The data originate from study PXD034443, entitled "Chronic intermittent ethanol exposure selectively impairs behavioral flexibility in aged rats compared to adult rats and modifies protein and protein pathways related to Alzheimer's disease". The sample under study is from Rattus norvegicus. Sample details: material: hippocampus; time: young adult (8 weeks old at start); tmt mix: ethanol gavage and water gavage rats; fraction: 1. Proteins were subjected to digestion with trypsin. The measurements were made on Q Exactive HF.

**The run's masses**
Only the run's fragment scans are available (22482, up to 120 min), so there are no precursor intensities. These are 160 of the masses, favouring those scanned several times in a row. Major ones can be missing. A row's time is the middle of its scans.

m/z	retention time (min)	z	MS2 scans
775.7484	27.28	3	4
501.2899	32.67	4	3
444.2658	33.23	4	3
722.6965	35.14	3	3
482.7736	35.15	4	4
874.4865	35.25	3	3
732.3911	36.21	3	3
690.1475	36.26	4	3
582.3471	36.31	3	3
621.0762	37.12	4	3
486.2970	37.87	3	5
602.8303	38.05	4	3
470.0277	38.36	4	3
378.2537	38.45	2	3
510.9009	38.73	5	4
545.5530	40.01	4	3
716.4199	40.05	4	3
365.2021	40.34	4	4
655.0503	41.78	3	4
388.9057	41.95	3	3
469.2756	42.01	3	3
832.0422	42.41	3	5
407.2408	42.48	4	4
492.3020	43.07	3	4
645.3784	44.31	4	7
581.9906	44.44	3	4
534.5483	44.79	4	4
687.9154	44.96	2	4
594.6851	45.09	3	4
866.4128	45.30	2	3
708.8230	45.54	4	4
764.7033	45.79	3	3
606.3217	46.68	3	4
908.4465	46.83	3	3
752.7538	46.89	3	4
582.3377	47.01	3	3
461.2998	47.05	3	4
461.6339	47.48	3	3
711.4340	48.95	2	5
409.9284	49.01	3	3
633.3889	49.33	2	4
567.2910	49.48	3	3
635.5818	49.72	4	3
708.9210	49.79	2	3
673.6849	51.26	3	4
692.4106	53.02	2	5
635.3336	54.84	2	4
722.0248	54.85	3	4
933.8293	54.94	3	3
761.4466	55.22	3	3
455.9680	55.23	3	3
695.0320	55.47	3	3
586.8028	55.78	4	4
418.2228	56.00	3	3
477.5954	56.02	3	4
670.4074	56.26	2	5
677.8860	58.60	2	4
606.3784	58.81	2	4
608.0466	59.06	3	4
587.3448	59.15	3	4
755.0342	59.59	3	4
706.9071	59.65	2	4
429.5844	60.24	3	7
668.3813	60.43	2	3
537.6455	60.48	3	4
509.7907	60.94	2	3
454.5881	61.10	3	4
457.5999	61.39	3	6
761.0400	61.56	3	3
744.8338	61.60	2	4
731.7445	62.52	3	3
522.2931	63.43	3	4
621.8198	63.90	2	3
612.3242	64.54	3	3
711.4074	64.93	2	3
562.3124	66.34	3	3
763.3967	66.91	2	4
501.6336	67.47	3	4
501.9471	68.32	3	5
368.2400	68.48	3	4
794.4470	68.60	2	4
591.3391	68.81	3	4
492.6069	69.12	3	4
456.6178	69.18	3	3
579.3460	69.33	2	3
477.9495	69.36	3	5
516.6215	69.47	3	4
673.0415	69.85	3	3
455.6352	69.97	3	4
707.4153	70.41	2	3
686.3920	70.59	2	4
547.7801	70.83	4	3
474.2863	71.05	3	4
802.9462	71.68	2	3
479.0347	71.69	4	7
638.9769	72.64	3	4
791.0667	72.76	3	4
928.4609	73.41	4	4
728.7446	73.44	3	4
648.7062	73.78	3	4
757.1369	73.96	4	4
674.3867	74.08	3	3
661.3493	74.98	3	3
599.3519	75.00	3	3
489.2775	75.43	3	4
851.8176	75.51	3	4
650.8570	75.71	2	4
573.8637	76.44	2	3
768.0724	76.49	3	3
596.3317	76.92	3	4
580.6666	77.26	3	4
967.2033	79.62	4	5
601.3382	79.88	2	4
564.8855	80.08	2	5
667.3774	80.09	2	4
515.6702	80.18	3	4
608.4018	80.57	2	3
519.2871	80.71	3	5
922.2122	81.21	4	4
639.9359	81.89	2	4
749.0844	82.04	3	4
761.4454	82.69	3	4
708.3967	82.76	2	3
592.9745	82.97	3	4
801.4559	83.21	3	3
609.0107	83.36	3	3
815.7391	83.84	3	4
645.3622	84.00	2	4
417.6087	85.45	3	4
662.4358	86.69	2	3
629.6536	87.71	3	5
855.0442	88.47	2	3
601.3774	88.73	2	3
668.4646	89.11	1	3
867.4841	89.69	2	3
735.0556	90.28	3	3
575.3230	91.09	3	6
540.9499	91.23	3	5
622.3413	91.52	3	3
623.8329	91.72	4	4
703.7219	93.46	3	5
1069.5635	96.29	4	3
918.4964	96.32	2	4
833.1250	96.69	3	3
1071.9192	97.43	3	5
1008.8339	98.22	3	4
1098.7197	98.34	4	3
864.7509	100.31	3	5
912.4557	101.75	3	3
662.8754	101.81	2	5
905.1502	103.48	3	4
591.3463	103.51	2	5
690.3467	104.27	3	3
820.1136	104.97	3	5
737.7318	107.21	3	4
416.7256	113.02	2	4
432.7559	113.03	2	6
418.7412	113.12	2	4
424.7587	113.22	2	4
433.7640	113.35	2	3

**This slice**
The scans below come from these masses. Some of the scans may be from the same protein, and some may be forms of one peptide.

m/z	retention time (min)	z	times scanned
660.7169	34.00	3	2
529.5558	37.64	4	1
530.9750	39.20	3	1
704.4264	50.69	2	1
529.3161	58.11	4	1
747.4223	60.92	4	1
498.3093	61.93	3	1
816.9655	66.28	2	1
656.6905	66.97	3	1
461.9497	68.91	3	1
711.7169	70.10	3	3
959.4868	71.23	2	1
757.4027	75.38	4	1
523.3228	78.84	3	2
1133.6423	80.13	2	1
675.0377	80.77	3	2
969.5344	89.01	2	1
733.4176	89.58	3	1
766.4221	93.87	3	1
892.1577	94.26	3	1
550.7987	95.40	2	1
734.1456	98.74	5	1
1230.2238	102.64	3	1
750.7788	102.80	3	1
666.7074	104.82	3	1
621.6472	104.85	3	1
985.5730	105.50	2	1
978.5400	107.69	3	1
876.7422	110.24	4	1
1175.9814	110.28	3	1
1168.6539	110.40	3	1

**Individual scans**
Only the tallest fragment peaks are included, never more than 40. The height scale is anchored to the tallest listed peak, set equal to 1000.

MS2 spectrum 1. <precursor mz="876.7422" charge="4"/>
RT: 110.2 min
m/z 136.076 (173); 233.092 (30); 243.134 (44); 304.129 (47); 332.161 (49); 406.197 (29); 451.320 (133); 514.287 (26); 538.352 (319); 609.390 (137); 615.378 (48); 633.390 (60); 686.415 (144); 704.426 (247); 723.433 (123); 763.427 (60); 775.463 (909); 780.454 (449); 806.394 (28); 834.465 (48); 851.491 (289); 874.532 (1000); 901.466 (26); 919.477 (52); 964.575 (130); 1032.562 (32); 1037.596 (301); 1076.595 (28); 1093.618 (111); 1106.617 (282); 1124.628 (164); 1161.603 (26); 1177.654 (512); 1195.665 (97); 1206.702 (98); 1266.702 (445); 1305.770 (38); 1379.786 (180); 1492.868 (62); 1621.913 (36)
Annotation:
451.320,y1 +K(+304.21)
538.352,y2 +S
609.390,y3 +A
723.433,y4 +N
780.454,y5 +G
851.491,y6 +A
964.575,y7 +L
1093.618,y8 +E
1206.702,y9 +L
1305.770,y10 +V
633.390,b4
704.426,b5 +A
775.463,b6 +A
874.532,b7 +V
1037.596,b8 +Y
1124.628,b9 +S
1195.665,b10 +A
1266.702,b11 +A
1379.786,b12 +I
1492.868,b13 +L
1621.913,b14 +E
763.427,y5-NH3
834.465,y6-NH3
1076.595,y8-NH3
615.378,b4-H2O
686.415,b5-H2O
1106.617,b9-H2O
1177.654,b10-H2O
243.134,internal-LE
406.197,internal-LEY
136.076,immonium Y
Best match: (+304.21)-VGATAAVYSAAILEYLTAEVLELAGNASK(+304.21) (prob. 0.99)
From: Histone H2A.Z (H2az1, P0C0S7)

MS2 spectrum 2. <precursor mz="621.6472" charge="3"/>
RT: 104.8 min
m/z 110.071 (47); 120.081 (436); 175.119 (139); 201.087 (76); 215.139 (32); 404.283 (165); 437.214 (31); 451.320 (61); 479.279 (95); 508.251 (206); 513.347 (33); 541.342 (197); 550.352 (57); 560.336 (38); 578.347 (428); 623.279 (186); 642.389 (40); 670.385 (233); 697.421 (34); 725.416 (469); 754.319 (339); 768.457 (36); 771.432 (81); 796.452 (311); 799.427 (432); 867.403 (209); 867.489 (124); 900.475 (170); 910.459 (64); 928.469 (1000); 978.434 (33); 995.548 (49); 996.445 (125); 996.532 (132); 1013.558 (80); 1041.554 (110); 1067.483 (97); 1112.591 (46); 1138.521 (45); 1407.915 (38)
Annotation:
175.119,y1 +R
437.214,y3 +FD
508.251,y4 +A
623.279,y5 +D
754.319,y6 +M
867.403,y7 +I
996.445,y8 +E
1067.483,y9 +A
1138.521,y10 +A
479.279,b2 +(+304.21)-SS
578.347,b3 +V
725.416,b4 +F
796.452,b5 +A
867.489,b6 +A
996.532,b7 +E
978.434,y8-H2O
560.336,b3-H2O
550.352,a3
697.421,a4
768.457,a5
201.087,internal-AE
120.081,immonium F
Best match: (+304.21)-SSVFAAEIMDAFDR (prob. 0.99)
From: Bcl-2-related ovarian killer protein (Bok, Q792S6)

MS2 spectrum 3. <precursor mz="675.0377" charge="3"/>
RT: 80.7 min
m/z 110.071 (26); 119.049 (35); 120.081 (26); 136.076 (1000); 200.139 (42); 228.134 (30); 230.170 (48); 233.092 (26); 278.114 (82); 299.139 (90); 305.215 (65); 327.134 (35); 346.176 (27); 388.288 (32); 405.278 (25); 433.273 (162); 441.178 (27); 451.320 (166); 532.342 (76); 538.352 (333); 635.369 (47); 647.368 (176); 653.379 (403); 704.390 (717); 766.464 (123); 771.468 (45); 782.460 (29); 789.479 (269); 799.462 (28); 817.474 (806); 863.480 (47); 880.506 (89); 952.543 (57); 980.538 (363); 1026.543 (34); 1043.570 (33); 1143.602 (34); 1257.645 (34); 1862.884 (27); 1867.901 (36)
Annotation:
451.320,y1 +K(+304.21)
538.352,y2 +S
653.379,y3 +D
766.464,y4 +L
880.506,y5 +N
1043.570,y6 +Y
433.273,b1 +(+304.21)-Q
532.342,b2 +V
647.368,b3 +D
704.390,b4 +G
817.474,b5 +I
980.538,b6 +Y
1143.602,b7 +Y
1257.645,b8 +N
635.369,y3-H2O
863.480,y5-NH3
1026.543,y6-NH3
799.462,b5-H2O
405.278,a1
789.479,a5
952.543,a6
200.139,internal-NL-CO
228.134,internal-NL
278.114,internal-YN
299.139,internal-YY-CO
327.134,internal-YY
441.178,internal-YYN
136.076,immonium Y
305.215,whole tag
Best match: (+304.21)-QVDGIYYNLDSK(+304.21) (prob. 0.99)
From: Aspartate dehydrogenase domain-containing protein (rCG_54248, A6JAP0)

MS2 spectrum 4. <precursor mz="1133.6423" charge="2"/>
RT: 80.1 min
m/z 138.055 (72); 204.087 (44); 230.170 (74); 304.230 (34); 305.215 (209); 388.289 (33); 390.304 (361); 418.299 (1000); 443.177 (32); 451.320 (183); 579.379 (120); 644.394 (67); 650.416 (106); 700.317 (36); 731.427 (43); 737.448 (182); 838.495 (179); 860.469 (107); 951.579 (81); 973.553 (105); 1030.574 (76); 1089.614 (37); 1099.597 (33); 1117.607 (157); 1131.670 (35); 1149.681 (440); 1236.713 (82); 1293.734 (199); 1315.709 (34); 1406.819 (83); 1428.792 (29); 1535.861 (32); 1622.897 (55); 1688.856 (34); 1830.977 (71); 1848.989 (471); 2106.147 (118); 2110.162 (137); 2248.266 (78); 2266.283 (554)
Annotation:
451.320,y1 +K(+304.21)
579.379,y2 +Q
650.416,y3 +A
737.448,y4 +S
838.495,y5 +T
951.579,y6 +L
1149.681,y8 +PT
1236.713,y9 +S
1293.734,y10 +G
1406.819,y11 +L
1535.861,y12 +E
1622.897,y13 +S
1848.989,y15 +PE
418.299,b1 +(+304.21)-I
644.394,b3 +PE
731.427,b4 +S
860.469,b5 +E
973.553,b6 +L
1030.574,b7 +G
1117.607,b8 +S
1315.709,b10 +PT
1428.792,b11 +L
1131.670,y8-H2O
1830.977,y15-H2O
1099.597,b8-H2O
390.304,a1
1089.614,a8
2266.283,parent
443.177,internal-PESE
305.215,whole tag
Best match: (+304.21)-IPESELGSPTLTSAQK(+304.21) (prob. 0.99)
From: Protein TANC2 (Tanc2, A0A8L2R2A4)

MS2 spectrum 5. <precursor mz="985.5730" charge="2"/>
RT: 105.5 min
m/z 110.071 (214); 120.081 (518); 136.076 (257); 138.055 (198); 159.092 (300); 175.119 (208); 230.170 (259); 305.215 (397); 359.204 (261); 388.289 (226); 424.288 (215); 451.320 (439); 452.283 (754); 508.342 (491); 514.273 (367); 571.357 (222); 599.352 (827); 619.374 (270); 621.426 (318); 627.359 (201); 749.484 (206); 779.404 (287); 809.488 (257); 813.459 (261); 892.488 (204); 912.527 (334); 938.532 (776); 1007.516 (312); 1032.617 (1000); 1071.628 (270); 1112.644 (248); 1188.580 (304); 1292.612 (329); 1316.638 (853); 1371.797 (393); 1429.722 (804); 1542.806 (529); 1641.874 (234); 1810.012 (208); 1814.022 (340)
Annotation:
451.320,y1 +K(+304.21)
508.342,y2 +G
621.426,y3 +I
749.484,y4 +Q
1032.617,y6 +PW
1371.797,y9 +PLE
452.283,b1 +(+304.21)-F
599.352,b2 +F
809.488,b4 +PL
938.532,b5 +E
424.288,a1
571.357,a2
120.081,immonium F
159.092,immonium W
305.215,whole tag
Best match: (+304.21)-FFPLEPWQIGK(+304.21) (prob. 0.99)
From: D-dopachrome decarboxylase (Ddt, P80254)

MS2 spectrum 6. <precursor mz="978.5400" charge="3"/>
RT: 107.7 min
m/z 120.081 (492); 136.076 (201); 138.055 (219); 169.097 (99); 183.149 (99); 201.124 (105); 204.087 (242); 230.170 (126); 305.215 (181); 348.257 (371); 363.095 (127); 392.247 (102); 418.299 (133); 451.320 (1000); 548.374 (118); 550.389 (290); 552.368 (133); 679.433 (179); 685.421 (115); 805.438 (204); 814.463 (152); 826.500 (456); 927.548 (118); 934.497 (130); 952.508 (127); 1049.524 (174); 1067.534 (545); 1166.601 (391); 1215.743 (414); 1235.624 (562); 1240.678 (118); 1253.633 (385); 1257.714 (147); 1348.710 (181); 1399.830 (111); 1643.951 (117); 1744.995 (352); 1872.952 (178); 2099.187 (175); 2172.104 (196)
Annotation:
451.320,y1 +K(+304.21)
550.389,y2 +V
679.433,y3 +E
826.500,y4 +F
1240.678,y8
805.438,b6
952.508,b7 +F
1067.534,b8 +D
1166.601,b9 +V
1253.633,b10 +S
934.497,b7-H2O
1049.524,b8-H2O
1235.624,b10-H2O
1348.710,b11-H2O
392.247,a1
201.124,internal-SI
120.081,immonium F
305.215,whole tag
Best match: (+304.21)-DLGGGTFDVSILTIEDGIFEVK(+304.21) (prob. 0.90)
From: Heat shock cognate 71 kDa protein (Hspa8, P63018) (or a close relative)

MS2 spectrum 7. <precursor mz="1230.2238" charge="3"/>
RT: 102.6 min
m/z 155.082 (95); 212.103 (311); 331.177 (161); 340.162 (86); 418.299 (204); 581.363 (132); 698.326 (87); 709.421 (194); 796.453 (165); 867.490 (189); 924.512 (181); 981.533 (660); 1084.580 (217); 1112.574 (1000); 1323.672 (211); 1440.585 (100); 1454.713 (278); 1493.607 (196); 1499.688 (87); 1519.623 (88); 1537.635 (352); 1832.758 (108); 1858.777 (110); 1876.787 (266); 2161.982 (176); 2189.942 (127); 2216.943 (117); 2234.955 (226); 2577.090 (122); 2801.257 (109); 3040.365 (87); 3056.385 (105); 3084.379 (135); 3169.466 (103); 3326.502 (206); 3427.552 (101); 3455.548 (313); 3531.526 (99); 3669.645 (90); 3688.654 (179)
Annotation:
1440.585,y15
1537.635,y16 +P
1876.787,y21
2234.955,y25
2577.090,y29
418.299,b1 +(+304.21)-L
581.363,b2 +Y
709.421,b3 +Q
796.453,b4 +S
867.490,b5 +A
924.512,b6 +G
981.533,b7 +G
1112.574,b8 +M
1323.672,b11 +PGG
1454.713,b12 +M
1519.623,y16-H2O
1858.777,y21-H2O
2216.943,y25-H2O
1084.580,a8
3688.654,parent
155.082,internal-PG
212.103,internal-PGG
340.162,internal-PGGGA
Best match: (+304.21)-LYQSAGGMPGGMPGGFPGGGAPPSGGASSGPTIEEVD and a calcium ion in place of two protons (+37.947 Da), position not fixed by the fragments (prob. 0.40)
From: Heat shock cognate 71 kDa protein (Hspa8, P63018), if the peptide is right

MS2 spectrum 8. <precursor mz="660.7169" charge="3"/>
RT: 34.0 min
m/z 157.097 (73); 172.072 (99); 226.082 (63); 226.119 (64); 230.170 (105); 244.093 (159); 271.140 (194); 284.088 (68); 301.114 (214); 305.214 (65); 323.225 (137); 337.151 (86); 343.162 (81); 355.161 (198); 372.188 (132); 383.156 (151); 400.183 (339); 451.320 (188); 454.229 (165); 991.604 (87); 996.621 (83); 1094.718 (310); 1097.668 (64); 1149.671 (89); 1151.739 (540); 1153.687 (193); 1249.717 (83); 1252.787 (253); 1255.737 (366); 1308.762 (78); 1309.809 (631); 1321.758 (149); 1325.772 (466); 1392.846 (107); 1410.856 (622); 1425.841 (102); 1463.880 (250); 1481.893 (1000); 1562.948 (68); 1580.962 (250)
Annotation:
451.320,y1 +K(+304.21)
1094.718,y4 +PNK(+304.21)
1151.739,y5 +G
1252.787,y6 +T
1309.809,y7 +G
1410.856,y8 +T
1481.893,y9 +A
1580.962,y10 +V
157.097,b2 +VG
271.140,b3 +N
400.183,b4 +E
1392.846,y8-H2O
1463.880,y9-H2O
1562.948,y10-H2O
383.156,b4-NH3
372.188,a4
172.072,internal-GN
226.082,internal-NE-H2O
244.093,internal-NE
301.114,internal-GNE
343.162,internal-NEV
305.214,whole tag
Best match: VGNEVATGTGPNK(+304.21)K(+304.21) (prob. 0.99)
From: Double-stranded RNA-binding protein Staufen homolog 2 (Stau2, Q68SB1)

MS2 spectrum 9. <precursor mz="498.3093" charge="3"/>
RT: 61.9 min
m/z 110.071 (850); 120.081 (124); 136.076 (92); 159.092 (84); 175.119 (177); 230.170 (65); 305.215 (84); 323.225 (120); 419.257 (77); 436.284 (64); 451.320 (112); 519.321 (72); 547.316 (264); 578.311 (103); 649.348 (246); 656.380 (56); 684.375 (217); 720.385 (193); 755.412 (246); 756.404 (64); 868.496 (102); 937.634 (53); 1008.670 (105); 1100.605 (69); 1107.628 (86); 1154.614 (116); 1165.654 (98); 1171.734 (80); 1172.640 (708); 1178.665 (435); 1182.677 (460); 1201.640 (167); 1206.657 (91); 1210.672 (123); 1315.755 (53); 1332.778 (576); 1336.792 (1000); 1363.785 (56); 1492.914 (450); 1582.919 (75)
Annotation:
175.119,y1 +R
756.404,y6
937.634,b3 +(+304.21)-K(+304.21)LS
1008.670,b4 +A
1171.734,b5 +Y
1492.914,parent
120.081,immonium F
136.076,immonium Y
305.215,whole tag
Best match: (+304.21)-K(+304.21)LSAYFR (prob. 0.90)
From: Carbonic anhydrase 4 (Ca4, P48284)

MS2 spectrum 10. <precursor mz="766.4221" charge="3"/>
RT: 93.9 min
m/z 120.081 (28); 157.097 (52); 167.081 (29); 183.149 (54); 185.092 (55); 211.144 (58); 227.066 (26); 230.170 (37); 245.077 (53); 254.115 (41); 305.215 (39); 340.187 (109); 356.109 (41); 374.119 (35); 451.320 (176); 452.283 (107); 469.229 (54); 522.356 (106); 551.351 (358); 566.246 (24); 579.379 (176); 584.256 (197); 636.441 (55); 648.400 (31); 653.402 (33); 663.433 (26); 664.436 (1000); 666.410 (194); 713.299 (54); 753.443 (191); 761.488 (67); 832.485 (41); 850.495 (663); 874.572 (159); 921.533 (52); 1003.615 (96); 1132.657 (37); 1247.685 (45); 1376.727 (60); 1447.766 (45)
Annotation:
451.320,y1 +K(+304.21)
522.356,y2 +A
579.379,y3 +G
666.410,y4 +S
753.443,y5 +S
850.495,y6 +P
921.533,y7 +A
452.283,b1 +(+304.21)-F
551.351,b2 +V
664.436,b3 +I
761.488,b4 +P
874.572,b5 +L
1003.615,b6 +E
1132.657,b7 +E
1247.685,b8 +D
1376.727,b9 +E
1447.766,b10 +A
648.400,y4-H2O
832.485,y6-H2O
636.441,a3
157.097,internal-PS-CO
167.081,internal-PS-H2O
183.149,internal-IP-CO
185.092,internal-PS
211.144,internal-IP
227.066,internal-ED-H2O
245.077,internal-ED
340.187,internal-PLE
356.109,internal-EED-H2O
374.119,internal-EED
469.229,internal-PLEE
584.256,internal-PLEED
713.299,internal-PLEEDE
120.081,immonium F
305.215,whole tag
Best match: (+304.21)-FVIPLEEDEAPSSGAK(+304.21) (prob. 0.99)
From: ERCC excision repair 1, endonuclease non-catalytic subunit (Ercc1, A0ABK0LQQ1)

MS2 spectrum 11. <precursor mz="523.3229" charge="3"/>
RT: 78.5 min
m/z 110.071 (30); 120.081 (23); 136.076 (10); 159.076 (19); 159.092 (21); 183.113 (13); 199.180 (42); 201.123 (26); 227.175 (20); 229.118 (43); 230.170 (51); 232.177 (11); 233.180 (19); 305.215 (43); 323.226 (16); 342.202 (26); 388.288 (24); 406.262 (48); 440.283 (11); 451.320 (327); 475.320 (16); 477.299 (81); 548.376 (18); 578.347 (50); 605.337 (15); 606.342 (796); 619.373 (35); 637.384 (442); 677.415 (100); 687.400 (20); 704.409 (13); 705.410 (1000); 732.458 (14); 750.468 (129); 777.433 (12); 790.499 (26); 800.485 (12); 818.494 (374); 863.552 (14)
Annotation:
451.320,y1 +K(+304.21)
637.384,y3 +DA
750.468,y4 +L
863.552,y5 +L
406.262,b1 +(+304.21)-T
477.299,b2 +A
606.342,b3 +E
705.410,b4 +V
818.494,b5 +L
619.373,y3-H2O
732.458,y4-H2O
687.400,b4-H2O
800.485,b5-H2O
578.347,a3
677.415,a4
790.499,a5
199.180,internal-LL-CO
201.123,internal-EV-CO
227.175,internal-LL
229.118,internal-EV
342.202,internal-EVL
305.215,whole tag
Best match: (+304.21)-TAEVLLDAK(+304.21) (prob. 0.99)
From: Dystonin (Dst, A0A8I5ZQD4)

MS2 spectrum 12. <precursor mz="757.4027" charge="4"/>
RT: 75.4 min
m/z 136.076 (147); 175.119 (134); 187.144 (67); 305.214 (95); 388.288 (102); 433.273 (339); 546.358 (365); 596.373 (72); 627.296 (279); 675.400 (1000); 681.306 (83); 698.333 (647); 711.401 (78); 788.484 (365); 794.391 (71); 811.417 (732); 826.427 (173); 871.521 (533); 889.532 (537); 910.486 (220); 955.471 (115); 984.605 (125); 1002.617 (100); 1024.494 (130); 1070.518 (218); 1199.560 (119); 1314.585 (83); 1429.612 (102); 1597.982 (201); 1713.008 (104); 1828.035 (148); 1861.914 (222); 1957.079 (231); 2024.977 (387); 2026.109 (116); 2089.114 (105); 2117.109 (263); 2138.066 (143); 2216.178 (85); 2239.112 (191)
Annotation:
175.119,y1 +R
627.296,y5
698.333,y6 +A
811.417,y7 +L
910.486,y8 +V
1070.518,y9 +C(+57.02)
1199.560,y10 +E
1314.585,y11 +D
1429.612,y12 +D
1861.914,y13 +K(+304.21)
2024.977,y14 +Y
2138.066,y15 +I
2239.112,y16 +T
433.273,b1 +(+304.21)-Q
546.358,b2 +I
675.400,b3 +E
788.484,b4 +I
889.532,b5 +T
1002.617,b6 +I
1597.982,b8 +YK(+304.21)
1713.008,b9 +D
1828.035,b10 +D
1957.079,b11 +E
2117.109,b12 +C(+57.02)
2216.178,b13 +V
681.306,y6-NH3
794.391,y7-NH3
871.521,b5-H2O
984.605,b6-H2O
2089.114,a12
596.373,internal-YK(+304.21)
711.401,internal-YK(+304.21)D
826.427,internal-YK(+304.21)DD
136.076,immonium Y
305.214,whole tag
Best match: (+304.21)-QIEITIYK(+304.21)DDEC(+57.02)VLANNSHR (prob. 0.99)
From: Dystonin (Dst, A0A8I5ZQD4)

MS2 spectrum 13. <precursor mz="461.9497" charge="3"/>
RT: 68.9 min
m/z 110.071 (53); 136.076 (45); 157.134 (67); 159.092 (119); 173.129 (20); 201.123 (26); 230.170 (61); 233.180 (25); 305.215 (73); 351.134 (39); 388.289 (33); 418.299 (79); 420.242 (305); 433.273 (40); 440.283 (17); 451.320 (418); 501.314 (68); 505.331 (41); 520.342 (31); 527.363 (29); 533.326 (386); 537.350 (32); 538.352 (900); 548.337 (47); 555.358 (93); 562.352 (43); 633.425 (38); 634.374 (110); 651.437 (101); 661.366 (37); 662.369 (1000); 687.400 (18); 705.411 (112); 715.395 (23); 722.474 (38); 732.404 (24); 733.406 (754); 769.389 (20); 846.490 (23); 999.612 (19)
Annotation:
451.320,y1 +K(+304.21)
538.352,y2 +S
651.437,y3 +L
722.474,y4 +A
420.242,b1 +(+304.21)-D
533.326,b2 +L
662.369,b3 +E
733.406,b4 +A
846.490,b5 +L
520.342,y2-H2O
633.425,y3-H2O
715.395,b4-H2O
505.331,a2
634.374,a3
705.411,a4
173.129,internal-LS-CO
201.123,internal-LS
305.215,whole tag
Best match: (+304.21)-DLEALSK(+304.21) (prob. 0.99)
From: Dystonin (Dst, A0A8I5ZQD4)

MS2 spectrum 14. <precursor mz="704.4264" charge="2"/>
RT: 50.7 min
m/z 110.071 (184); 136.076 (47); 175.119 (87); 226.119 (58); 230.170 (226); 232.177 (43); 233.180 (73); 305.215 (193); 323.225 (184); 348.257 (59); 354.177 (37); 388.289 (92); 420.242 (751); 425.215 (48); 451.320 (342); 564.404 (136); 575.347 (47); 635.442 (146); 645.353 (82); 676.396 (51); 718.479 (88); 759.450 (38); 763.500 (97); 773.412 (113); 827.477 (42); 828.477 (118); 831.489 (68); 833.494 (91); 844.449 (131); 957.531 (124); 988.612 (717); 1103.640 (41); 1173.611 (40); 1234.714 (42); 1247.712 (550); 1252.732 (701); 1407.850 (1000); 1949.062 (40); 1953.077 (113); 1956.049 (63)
Annotation:
451.320,y1 +K(+304.21)
564.404,y2 +L
635.442,y3 +A
763.500,y4 +Q
988.612,y6 +PQ
420.242,b1 +(+304.21)-D
645.353,b3 +PQ
773.412,b4 +Q
844.449,b5 +A
957.531,b6 +L
1407.850,parent
354.177,internal-PQQ
425.215,internal-PQQA
305.215,whole tag
Best match: (+304.21)-DPQQALK(+304.21) (prob. 0.99)
From: ERCC excision repair 1, endonuclease non-catalytic subunit (Ercc1, A0ABK0LQQ1)

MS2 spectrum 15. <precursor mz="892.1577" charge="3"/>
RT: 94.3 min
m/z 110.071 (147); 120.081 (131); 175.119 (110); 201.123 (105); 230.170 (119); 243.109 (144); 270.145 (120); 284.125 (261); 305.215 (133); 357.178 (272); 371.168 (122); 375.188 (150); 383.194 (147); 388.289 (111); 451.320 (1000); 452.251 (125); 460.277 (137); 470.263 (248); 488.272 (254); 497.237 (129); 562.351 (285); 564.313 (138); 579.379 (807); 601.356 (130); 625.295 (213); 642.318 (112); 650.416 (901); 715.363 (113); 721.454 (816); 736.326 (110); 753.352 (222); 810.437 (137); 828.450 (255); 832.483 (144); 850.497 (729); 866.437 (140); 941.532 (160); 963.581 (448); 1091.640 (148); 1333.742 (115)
Annotation:
451.320,y1 +K(+304.21)
579.379,y2 +Q
650.416,y3 +A
721.454,y4 +A
850.497,y5 +E
963.581,y6 +L
1091.640,y7 +Q
1333.742,y9 +NQ
201.123,b2 +LS
375.188,b4 +SS
488.272,b5 +L
601.356,b6 +I
562.351,y2-NH3
832.483,y5-H2O
270.145,b3-H2O
357.178,b4-H2O
470.263,b5-H2O
828.450,b9-H2O
941.532,b10-H2O
460.277,a5
243.109,internal-NQ
284.125,internal-PDA
371.168,internal-NQQ
383.194,internal-PDAV
497.237,internal-PDAVN
625.295,internal-PDAVNQ
305.215,whole tag
Best match: LSSSLISGTLPDAVNQQLEAAQK(+304.21) (prob. 0.99)
From: Dystonin (Dst, A0A8I5ZQD4)

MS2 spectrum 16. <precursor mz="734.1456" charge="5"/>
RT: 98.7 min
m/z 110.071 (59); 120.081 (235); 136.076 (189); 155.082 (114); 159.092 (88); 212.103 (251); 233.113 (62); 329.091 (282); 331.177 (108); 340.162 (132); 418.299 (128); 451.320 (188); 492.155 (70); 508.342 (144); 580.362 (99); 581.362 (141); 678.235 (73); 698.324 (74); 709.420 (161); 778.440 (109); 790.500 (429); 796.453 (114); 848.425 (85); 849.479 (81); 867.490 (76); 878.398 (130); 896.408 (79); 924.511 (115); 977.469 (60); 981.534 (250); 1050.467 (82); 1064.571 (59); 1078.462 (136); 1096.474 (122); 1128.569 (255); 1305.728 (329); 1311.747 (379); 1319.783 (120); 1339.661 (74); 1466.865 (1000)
Annotation:
233.113,y2 +VD
418.299,b1 +(+304.21)-L
581.362,b2 +Y
709.420,b3 +Q
796.453,b4 +S
867.490,b5 +A
924.511,b6 +G
981.534,b7 +G
1128.569,b8 +M(+15.99)
1339.661,b11 +PGG
778.440,b4-H2O
849.479,b5-H2O
1064.571,b8-CH4SO
212.103,internal-PGG
340.162,internal-PGGGA
120.081,immonium F
136.076,immonium Y
Best match: (+304.21)-LYQSAGGM(+15.99)PGGMPGGFPGGGAPPSGGASSGPTIEEVD (prob. 0.90)
From: Heat shock cognate 71 kDa protein (Hspa8, P63018)

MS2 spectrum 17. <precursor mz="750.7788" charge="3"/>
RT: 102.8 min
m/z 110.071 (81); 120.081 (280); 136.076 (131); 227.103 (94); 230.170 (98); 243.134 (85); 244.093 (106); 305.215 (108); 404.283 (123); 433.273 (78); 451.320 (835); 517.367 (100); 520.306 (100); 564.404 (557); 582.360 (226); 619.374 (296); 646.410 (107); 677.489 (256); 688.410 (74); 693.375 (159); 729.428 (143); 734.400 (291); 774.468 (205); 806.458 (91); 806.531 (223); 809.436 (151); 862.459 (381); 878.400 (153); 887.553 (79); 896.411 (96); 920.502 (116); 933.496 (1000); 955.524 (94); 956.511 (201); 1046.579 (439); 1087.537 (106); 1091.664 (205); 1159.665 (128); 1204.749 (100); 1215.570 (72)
Annotation:
451.320,y1 +K(+304.21)
564.404,y2 +L
677.489,y3 +L
806.531,y4 +E
1091.664,y7 +N(+0.98)GL
1204.749,y8 +L
433.273,b1 +(+304.21)-Q
520.306,b2 +S
619.374,b3 +V
734.400,b4 +D
862.459,b5 +Q
933.496,b6 +A
1046.579,b7 +L
1159.665,b8 +L
243.134,internal-LE
244.093,internal-DQ
305.215,whole tag
Best match: (+304.21)-QSVDQALLN(+0.98)GLELLK(+304.21) (prob. 0.95)
From: Dystonin (Dst, A0A8I5ZQD4)

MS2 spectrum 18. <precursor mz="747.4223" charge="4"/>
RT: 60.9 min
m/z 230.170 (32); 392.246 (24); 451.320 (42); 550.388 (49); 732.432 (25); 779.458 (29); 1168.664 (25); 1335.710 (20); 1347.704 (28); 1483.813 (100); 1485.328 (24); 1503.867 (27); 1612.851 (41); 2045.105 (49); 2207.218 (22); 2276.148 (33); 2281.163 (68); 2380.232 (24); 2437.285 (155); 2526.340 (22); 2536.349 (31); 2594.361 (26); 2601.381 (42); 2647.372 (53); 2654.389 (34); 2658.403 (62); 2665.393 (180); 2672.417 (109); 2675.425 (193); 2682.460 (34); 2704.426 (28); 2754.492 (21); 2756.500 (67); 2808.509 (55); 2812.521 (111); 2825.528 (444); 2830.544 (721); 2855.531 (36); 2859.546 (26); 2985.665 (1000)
Annotation:
451.320,y1 +K(+304.21)
550.388,y2 +V
779.458,y4 +ND
1503.867,y7 +EYK(+304.21)
2045.105,y12
392.246,b1 +(+304.21)-S
732.432,b4 +PSR
1168.664,b8
1483.813,b11 +VTD
1612.851,b12 +E
2437.285,b16
2536.349,b17 +V
Best match: (+304.21)-SPSRPLPEVTDEYK(+304.21)NDVK(+304.21) (prob. 0.90)
From: Lupus La protein homolog (Ssb, P38656)

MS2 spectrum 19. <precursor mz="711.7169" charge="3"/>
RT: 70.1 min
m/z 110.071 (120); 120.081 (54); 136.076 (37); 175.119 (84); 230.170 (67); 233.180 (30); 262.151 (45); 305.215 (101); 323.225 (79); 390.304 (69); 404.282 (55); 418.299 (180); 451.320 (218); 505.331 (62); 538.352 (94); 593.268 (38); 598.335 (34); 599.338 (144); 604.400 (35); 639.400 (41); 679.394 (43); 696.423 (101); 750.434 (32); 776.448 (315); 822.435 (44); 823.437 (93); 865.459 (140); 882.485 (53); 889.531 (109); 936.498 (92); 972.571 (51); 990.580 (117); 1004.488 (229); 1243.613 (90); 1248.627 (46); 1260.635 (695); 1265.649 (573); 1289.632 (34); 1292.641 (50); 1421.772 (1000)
Annotation:
451.320,y1 +K(+304.21)
538.352,y2 +S
639.400,y3 +T
696.423,y4 +G
882.485,y6 +GE
404.282,b1 +(+304.21)-V
505.331,b2 +T
604.400,b3 +V
776.448,b5 +GD
889.531,b6 +I
990.580,b7 +T
679.394,y4-NH3
865.459,y6-NH3
972.571,b7-H2O
305.215,whole tag
Best match: (+304.21)-VTVGDITC(+57.02)TGEGTSK(+304.21) (prob. 0.99)
From: Interferon-inducible double-stranded RNA-dependent protein kinase activator A (Prkra, Q4V8C7)

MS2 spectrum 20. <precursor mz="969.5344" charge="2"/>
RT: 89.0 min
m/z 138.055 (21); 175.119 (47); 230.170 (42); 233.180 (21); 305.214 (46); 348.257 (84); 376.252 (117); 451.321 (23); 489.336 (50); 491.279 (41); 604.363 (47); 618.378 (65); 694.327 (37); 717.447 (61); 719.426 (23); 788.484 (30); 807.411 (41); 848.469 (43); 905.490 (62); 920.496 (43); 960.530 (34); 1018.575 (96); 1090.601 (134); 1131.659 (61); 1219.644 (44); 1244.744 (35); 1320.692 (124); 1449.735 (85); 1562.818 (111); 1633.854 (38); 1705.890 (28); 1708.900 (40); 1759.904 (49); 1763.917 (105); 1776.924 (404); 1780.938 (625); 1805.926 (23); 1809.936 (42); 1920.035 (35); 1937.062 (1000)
Annotation:
175.119,y1 +R
694.327,y6
807.411,y7 +L
920.496,y8 +L
1090.601,y10 +GL
1219.644,y11 +E
1320.692,y12 +T
1449.735,y13 +E
1562.818,y14 +L
376.252,b1 +(+304.21)-A
489.336,b2 +L
618.378,b3 +E
719.426,b4 +T
848.469,b5 +E
905.490,b6 +G
1018.575,b7 +L
1131.659,b8 +L
1244.744,b9 +L
348.257,a1
960.530,parent-H2O++
305.214,whole tag
Best match: (+304.21)-ALETEGLLLYNGNAR (prob. 0.99)
From: Agrin (Agrn, P25304)

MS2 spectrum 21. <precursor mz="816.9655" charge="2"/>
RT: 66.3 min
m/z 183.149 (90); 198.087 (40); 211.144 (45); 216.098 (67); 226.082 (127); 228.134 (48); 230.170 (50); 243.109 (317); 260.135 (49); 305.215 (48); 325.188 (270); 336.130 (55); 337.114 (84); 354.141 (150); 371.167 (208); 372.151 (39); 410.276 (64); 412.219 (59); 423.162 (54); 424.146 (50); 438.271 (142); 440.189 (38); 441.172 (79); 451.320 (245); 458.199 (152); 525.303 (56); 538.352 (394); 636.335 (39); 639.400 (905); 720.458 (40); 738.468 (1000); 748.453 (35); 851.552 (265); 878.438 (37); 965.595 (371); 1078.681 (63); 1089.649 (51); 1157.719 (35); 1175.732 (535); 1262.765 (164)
Annotation:
451.320,y1 +K(+304.21)
538.352,y2 +S
639.400,y3 +T
738.468,y4 +V
851.552,y5 +I
965.595,y6 +N
1078.681,y7 +I
1175.732,y8 +P
1262.765,y9 +S
243.109,b2 +NQ
371.167,b3 +Q
458.199,b4 +S
720.458,y4-H2O
1157.719,y8-H2O
226.082,b2-NH3
354.141,b3-NH3
440.189,b4-H2O
441.172,b4-NH3
878.438,b8-NH3
183.149,internal-PI-CO
198.087,internal-QS-H2O
211.144,internal-PI
216.098,internal-QS
228.134,internal-IN
325.188,internal-PIN
412.219,internal-SPIN
438.271,internal-PINI
305.215,whole tag
Best match: NQQSPINIVTSK(+304.21) (prob. 0.99)
From: Carbonic anhydrase 4 (Ca4, P48284)

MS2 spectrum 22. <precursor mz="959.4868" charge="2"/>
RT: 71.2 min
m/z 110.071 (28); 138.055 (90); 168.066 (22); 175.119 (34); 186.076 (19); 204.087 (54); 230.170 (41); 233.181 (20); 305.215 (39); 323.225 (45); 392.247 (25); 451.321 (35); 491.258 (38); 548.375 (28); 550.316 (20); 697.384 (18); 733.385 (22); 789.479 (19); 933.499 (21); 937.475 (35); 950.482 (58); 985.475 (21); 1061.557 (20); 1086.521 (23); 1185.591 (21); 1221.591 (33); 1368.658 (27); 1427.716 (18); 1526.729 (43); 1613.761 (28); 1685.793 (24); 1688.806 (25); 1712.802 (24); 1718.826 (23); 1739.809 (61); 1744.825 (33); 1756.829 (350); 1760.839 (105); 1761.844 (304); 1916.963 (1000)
Annotation:
175.119,y1 +R
491.258,y5
733.385,y7 +LE
933.499,y9 +TV
1061.557,y10 +Q
1221.591,y11 +C(+57.02)
1368.658,y12 +F
1526.729,y14 +GT
392.247,b1 +(+304.21)-S
550.316,b3 +GT
697.384,b4 +F
985.475,b6 +C(+57.02)Q
1086.521,b7 +T
1185.591,b8 +V
1427.716,b10 +LE
950.482,parent-H2O++
305.215,whole tag
Best match: (+304.21)-SGTFC(+57.02)QTVLETAGSR (prob. 0.99)
From: Agrin (Agrn, P25304)

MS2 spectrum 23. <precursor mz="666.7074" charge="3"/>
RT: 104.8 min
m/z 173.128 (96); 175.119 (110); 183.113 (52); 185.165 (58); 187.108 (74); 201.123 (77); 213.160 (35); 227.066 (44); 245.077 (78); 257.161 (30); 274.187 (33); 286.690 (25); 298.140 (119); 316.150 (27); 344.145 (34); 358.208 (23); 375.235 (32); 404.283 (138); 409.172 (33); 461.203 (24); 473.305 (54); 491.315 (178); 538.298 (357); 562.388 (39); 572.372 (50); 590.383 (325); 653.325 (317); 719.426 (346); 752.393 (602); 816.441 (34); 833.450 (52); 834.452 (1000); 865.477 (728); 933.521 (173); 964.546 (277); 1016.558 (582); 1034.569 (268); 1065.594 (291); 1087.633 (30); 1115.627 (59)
Annotation:
175.119,y1 +R
274.187,y2 +V
375.235,y3 +T
538.298,y4 +Y
653.325,y5 +D
752.393,y6 +V
865.477,y7 +L
964.546,y8 +V
1065.594,y9 +T
404.283,b1 +(+304.21)-V
491.315,b2 +S
590.383,b3 +V
719.426,b4 +E
834.452,b5 +D
933.521,b6 +V
1034.569,b7 +T
257.161,y2-NH3
358.208,y3-NH3
473.305,b2-H2O
572.372,b3-H2O
816.441,b5-H2O
1016.558,b7-H2O
1115.627,b8-H2O
562.388,a3
173.128,internal-VT-CO
183.113,internal-VT-H2O
185.165,internal-VL-CO
187.108,internal-SV
201.123,internal-VT
213.160,internal-VL
227.066,internal-ED-H2O
245.077,internal-ED
298.140,internal-SVE-H2O
316.150,internal-SVE
344.145,internal-VED
Best match: (+304.21)-VSVEDVTVLVDYTVR (prob. 0.99)
From: Receptor-type tyrosine-protein phosphatase alpha (Ptpra, Q03348)

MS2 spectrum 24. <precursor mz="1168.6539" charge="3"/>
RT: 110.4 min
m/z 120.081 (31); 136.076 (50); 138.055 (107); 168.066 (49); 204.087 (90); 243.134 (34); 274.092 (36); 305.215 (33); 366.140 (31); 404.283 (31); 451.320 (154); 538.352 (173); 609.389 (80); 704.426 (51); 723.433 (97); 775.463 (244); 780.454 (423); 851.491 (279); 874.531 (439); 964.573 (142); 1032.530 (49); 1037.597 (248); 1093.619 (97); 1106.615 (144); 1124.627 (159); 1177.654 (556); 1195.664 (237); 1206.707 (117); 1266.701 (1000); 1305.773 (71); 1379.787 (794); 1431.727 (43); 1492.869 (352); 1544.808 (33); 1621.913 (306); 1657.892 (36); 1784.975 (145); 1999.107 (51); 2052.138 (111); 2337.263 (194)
Same neutral mass as scan 1, at another charge and at about the same time. Shared peaks include that scan's y3, y4, y5, y6, y7, y8, y9 and y10.
Annotation:
451.320,y1 +K(+304.21)
538.352,y2 +S
609.389,y3 +A
723.433,y4 +N
780.454,y5 +G
851.491,y6 +A
964.573,y7 +L
1093.619,y8 +E
1206.707,y9 +L
1305.773,y10 +V
404.283,b1 +(+304.21)-V
704.426,b5
775.463,b6 +A
874.531,b7 +V
1037.597,b8 +Y
1124.627,b9 +S
1195.664,b10 +A
1266.701,b11 +A
1379.787,b12 +I
1492.869,b13 +L
1621.913,b14 +E
1784.975,b15 +Y
1999.107,b17 +LT
1106.615,b9-H2O
1177.654,b10-H2O
2052.138,b18-H2O
243.134,internal-LE
136.076,immonium Y
305.215,whole tag
Best match: (+304.21)-VGATAAVYSAAILEYLTAEVLELAGNASK(+304.21) (prob. 0.99)
From: Histone H2A.Z (H2az1, P0C0S7)

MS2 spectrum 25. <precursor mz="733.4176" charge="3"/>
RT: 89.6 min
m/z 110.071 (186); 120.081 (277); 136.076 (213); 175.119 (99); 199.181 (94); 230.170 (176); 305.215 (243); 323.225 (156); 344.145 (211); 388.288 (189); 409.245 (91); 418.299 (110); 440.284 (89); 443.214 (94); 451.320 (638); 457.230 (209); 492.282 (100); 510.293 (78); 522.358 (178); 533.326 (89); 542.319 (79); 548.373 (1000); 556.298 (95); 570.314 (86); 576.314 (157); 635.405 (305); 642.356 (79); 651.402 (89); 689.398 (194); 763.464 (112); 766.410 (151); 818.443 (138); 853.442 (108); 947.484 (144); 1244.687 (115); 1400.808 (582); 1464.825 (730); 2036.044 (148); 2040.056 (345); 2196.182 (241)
Annotation: none
Best match: none found

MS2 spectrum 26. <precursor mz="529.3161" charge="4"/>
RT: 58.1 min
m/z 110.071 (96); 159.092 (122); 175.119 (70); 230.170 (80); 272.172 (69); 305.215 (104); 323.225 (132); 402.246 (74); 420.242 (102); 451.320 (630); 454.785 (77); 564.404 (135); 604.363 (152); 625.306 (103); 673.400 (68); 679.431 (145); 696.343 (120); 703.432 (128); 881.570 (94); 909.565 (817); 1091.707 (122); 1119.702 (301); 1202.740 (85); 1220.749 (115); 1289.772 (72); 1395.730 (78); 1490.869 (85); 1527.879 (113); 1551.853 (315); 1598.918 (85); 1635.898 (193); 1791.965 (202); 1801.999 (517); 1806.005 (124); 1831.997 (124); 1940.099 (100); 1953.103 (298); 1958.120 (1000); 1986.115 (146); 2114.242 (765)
Annotation: none
Best match: no confident match

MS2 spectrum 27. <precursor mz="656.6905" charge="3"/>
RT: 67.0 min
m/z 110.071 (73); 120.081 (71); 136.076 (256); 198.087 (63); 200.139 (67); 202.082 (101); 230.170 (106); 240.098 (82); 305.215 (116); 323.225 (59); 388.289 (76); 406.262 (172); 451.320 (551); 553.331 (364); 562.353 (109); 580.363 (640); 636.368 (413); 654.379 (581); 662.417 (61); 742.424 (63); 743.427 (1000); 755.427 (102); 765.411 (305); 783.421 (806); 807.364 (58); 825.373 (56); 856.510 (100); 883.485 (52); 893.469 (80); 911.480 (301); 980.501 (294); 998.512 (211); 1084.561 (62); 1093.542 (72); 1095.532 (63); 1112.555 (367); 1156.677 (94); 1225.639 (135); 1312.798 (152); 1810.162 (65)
Annotation:
451.320,y1 +K(+304.21)
580.363,y2 +E
743.427,y3 +Y
856.510,y4 +I
406.262,b1 +(+304.21)-T
553.331,b2 +F
654.379,b3 +T
783.421,b4 +E
911.480,b5 +Q
998.512,b6 +S
1112.555,b7 +N
1225.639,b8 +I
562.353,y2-H2O
636.368,b3-H2O
765.411,b4-H2O
893.469,b5-H2O
980.501,b6-H2O
1095.532,b7-NH3
755.427,a4
883.485,a5
1084.561,a7
202.082,internal-SN
120.081,immonium F
136.076,immonium Y
305.215,whole tag
Best match: (+304.21)-TFTEQSNIYEK(+304.21) (prob. 0.99)
From: Dystonin (Dst, A0A8I5ZQD4)

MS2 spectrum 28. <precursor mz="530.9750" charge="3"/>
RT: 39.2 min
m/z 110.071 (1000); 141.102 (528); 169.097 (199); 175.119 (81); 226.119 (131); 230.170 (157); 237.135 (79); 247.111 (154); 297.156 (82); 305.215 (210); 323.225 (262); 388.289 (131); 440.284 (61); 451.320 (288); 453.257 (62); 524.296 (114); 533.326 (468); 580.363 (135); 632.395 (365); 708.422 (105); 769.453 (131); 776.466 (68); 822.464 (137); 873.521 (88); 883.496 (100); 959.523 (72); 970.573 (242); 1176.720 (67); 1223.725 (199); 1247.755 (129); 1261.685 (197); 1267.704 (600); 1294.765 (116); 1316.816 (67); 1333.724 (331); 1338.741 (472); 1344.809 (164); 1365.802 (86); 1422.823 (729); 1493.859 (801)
Annotation:
451.320,y1 +K(+304.21)
580.363,y2 +E
708.422,y3 +Q
822.464,y4 +N
959.523,y5 +H
533.326,b2 +(+304.21)-LD
632.395,b3 +V
769.453,b4 +H
883.496,b5 +N
110.071,immonium H
305.215,whole tag
Best match: (+304.21)-LDVHNQEK(+304.21) (prob. 0.99)
From: Farnesyl pyrophosphate synthase (Fdps, Q7TPK0)

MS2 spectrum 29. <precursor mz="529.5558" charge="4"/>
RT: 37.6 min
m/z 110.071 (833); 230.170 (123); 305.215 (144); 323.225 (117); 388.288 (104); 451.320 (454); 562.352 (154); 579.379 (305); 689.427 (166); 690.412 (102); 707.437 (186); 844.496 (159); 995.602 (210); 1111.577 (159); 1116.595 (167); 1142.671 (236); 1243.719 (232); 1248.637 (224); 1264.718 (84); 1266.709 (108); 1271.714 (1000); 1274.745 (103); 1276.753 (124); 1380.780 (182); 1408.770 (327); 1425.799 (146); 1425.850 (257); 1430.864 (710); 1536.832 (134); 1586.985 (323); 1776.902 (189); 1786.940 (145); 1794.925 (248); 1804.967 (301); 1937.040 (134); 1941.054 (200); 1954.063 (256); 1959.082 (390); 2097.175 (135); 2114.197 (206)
Annotation:
451.320,y1 +K(+304.21)
579.379,y2 +Q
707.437,y3 +Q
844.496,y4 +H
995.602,b3 +(+304.21)-K(+304.21)EE
1142.671,b4 +F
1271.714,b5 +E
1408.770,b6 +H
1536.832,b7 +Q
562.352,y2-NH3
689.427,y3-H2O
690.412,y3-NH3
1243.719,a5
1380.780,a6
110.071,immonium H
305.215,whole tag
Best match: (+304.21)-K(+304.21)EEFEHQQK(+304.21) (prob. 0.99)
From: Heat shock cognate 71 kDa protein (Hspa8, P63018)

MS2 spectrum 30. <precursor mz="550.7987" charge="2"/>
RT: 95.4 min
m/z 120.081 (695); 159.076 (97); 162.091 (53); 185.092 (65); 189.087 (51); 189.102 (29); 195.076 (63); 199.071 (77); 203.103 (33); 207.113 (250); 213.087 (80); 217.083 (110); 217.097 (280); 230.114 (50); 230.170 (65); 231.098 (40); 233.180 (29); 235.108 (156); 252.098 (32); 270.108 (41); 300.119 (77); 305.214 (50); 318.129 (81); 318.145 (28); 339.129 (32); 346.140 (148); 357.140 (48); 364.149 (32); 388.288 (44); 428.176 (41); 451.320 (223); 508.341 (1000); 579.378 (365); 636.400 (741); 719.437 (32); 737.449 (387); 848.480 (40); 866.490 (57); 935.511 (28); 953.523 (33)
Annotation:
451.320,y1 +K(+304.21)
579.378,y2 +Q
737.449,y4 +AS
866.490,y5 +E
953.523,y6 +S
235.108,b2 +FS
364.149,b3 +E
719.437,y4-H2O
848.480,y5-H2O
935.511,y6-H2O
217.097,b2-H2O
346.140,b3-H2O
207.113,a2
159.076,internal-AS
189.087,internal-SE-CO
199.071,internal-SE-H2O
217.083,internal-SE
120.081,immonium F
305.214,whole tag
Best match: FSEASQK(+304.21) (prob. 0.99)
From: Dystonin (Dst, A0A8I5ZQD4)

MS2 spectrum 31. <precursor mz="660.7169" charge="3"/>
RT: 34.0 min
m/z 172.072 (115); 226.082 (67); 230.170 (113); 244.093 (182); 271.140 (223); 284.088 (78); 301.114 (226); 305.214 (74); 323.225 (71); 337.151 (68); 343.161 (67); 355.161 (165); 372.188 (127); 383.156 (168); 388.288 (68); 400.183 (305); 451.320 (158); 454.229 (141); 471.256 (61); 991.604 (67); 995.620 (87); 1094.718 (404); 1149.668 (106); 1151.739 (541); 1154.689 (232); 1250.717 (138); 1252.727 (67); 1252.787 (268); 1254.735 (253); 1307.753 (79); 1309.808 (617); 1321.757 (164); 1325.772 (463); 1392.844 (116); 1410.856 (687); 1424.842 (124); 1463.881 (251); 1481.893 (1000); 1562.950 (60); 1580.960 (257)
Same precursor as scan 8 and at about the same time. The peaks in common include scan 8's y1, y4, y5, y6, y7, y8, y9 and y10.
Annotation:
451.320,y1 +K(+304.21)
1094.718,y4 +PNK(+304.21)
1151.739,y5 +G
1252.787,y6 +T
1309.808,y7 +G
1410.856,y8 +T
1481.893,y9 +A
1580.960,y10 +V
271.140,b3 +VGN
400.183,b4 +E
1392.844,y8-H2O
1463.881,y9-H2O
1562.950,y10-H2O
383.156,b4-NH3
372.188,a4
172.072,internal-GN
226.082,internal-NE-H2O
244.093,internal-NE
301.114,internal-GNE
343.161,internal-NEV
305.214,whole tag
Best match: VGNEVATGTGPNK(+304.21)K(+304.21) (prob. 0.99)
From: Double-stranded RNA-binding protein Staufen homolog 2 (Stau2, Q68SB1)

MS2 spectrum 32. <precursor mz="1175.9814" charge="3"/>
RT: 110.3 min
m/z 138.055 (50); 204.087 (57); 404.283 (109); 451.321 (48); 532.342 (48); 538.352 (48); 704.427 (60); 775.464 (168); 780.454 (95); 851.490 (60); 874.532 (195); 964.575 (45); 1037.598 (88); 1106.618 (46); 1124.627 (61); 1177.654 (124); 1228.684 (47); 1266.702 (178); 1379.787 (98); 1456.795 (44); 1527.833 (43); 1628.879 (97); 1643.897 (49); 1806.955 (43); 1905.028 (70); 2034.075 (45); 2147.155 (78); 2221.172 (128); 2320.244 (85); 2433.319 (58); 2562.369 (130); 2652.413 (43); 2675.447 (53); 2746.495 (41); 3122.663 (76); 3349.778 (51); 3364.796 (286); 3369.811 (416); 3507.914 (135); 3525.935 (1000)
Compared with scan 24, this peptide measures about 21.98 Da heavier. Shared peaks include that scan's b9, b11, b12, y1, y2, y5, y6 and y7.
Annotation:
451.321,y1 +K(+304.21)
538.352,y2 +S
780.454,y5 +GNA
851.490,y6 +A
964.575,y7 +L
1456.795,y11
1527.833,y12 +A
1628.879,y13 +T
1905.028,y15 +YL
2034.075,y16 +E
2147.155,y17 +L
2652.413,y22
3122.663,y28
404.283,b1 +(+304.21)-V
532.342,b3 +GA
704.427,b5 +TA
775.464,b6 +A
874.532,b7 +V
1037.598,b8 +Y
1124.627,b9 +S
1266.702,b11 +AA
1379.787,b12 +I
2221.172,b19
2320.244,b20 +V
2433.319,b21 +L
2562.369,b22 +E
2675.447,b23 +L
2746.495,b24 +A
1106.618,b9-H2O
1177.654,b10-H2O
3525.935,parent
Best match: (+304.21)-VGATAAVYSAAILEYLTAEVLELAGNASK(+304.21) plus a sodium ion in place of a proton (+21.982 Da), site not determined (prob. 0.90)
From: Histone H2A.Z (H2az1, P0C0S7)

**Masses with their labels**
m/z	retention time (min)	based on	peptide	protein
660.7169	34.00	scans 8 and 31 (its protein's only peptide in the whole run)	VGNEVATGTGPNK(+304.21)K(+304.21)	Stau2 (rests on one peptide)
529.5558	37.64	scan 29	(+304.21)-K(+304.21)EEFEHQQK(+304.21)	Hspa8
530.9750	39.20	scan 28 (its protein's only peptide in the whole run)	(+304.21)-LDVHNQEK(+304.21)	Fdps (rests on one peptide)
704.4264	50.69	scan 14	(+304.21)-DPQQALK(+304.21)	Ercc1
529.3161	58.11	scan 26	no label	-
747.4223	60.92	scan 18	(+304.21)-SPSRPLPEVTDEYK(+304.21)NDVK(+304.21)	Ssb
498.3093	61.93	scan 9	(+304.21)-K(+304.21)LSAYFR	Ca4
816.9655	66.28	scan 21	NQQSPINIVTSK(+304.21)	Ca4
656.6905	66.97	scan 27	(+304.21)-TFTEQSNIYEK(+304.21)	Dst
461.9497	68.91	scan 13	(+304.21)-DLEALSK(+304.21)	Dst
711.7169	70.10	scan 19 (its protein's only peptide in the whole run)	(+304.21)-VTVGDITC(+57.02)TGEGTSK(+304.21)	Prkra (rests on one peptide)
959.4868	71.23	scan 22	(+304.21)-SGTFC(+57.02)QTVLETAGSR	Agrn
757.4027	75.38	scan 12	(+304.21)-QIEITIYK(+304.21)DDEC(+57.02)VLANNSHR	Dst
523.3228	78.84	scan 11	(+304.21)-TAEVLLDAK(+304.21)	Dst
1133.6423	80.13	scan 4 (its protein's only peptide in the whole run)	(+304.21)-IPESELGSPTLTSAQK(+304.21)	Tanc2 (rests on one peptide)
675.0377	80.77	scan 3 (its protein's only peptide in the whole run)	(+304.21)-QVDGIYYNLDSK(+304.21)	Aspartate dehydrogenase domain-containing protein (A6JAP0) (rests on one peptide)
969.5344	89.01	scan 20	(+304.21)-ALETEGLLLYNGNAR	Agrn
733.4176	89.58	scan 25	no label	-
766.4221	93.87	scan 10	(+304.21)-FVIPLEEDEAPSSGAK(+304.21)	Ercc1
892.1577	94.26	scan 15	LSSSLISGTLPDAVNQQLEAAQK(+304.21)	Dst
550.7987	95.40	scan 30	FSEASQK(+304.21)	Dst
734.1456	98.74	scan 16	(+304.21)-LYQSAGGM(+15.99)PGGMPGGFPGGGAPPSGGASSGPTIEEVD	Hspa8
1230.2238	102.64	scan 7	(+304.21)-LYQSAGGMPGGMPGGFPGGGAPPSGGASSGPTIEEVD, carrying a calcium ion in place of two protons (+37.947 Da) at an undetermined site (only a guess)	Hspa8, if the peptide is right
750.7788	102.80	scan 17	(+304.21)-QSVDQALLN(+0.98)GLELLK(+304.21)	Dst
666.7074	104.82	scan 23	(+304.21)-VSVEDVTVLVDYTVR	Ptpra
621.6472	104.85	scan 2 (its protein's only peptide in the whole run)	(+304.21)-SSVFAAEIMDAFDR	Bok (rests on one peptide)
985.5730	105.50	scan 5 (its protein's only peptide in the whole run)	(+304.21)-FFPLEPWQIGK(+304.21)	Ddt (rests on one peptide)
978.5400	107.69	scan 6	(+304.21)-DLGGGTFDVSILTIEDGIFEVK(+304.21)	Hspa8 (or a close relative)
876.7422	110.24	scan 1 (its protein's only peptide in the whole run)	(+304.21)-VGATAAVYSAAILEYLTAEVLELAGNASK(+304.21)	H2az1 (rests on one peptide)
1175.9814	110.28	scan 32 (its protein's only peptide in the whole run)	(+304.21)-VGATAAVYSAAILEYLTAEVLELAGNASK(+304.21) with a sodium ion in place of a proton (+21.982 Da) (unlocalised)	H2az1 (rests on one peptide)
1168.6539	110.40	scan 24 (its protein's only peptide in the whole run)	(+304.21)-VGATAAVYSAAILEYLTAEVLELAGNASK(+304.21)	H2az1 (rests on one peptide)

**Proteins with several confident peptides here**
- Scans 6, 16 and 29: 3 peptides of Heat shock cognate 71 kDa protein (Hspa8, P63018). These scans cover residues 199-220, 589-597 and 610-646 of its 646 residues. 1 of the peptides could also come from a close relative. Scan 7 may belong here too.
- Scans 9 and 21: 2 peptides of Carbonic anhydrase 4 (Ca4, P48284). These scans cover residues 48-59 and 210-216 of its 309 residues.
- Scans 10 and 14: 2 peptides of ERCC excision repair 1, endonuclease non-catalytic subunit (Ercc1, A0ABK0LQQ1). These scans cover residues 22-37 and 177-183 of its 347 residues.
- Scans 11, 12, 13, 15, 17, 27 and 30: 7 peptides of Dystonin (Dst, A0A8I5ZQD4). These scans cover residues 1077-1096, 4202-4210, 4340-4346, 4852-4874, 4988-4998, 5347-5353 and 5758-5772 of its 7701 residues.
- Scans 20 and 22: 2 peptides of Agrin (Agrn, P25304). These scans cover residues 1293-1307 and 1511-1525 of its 1959 residues.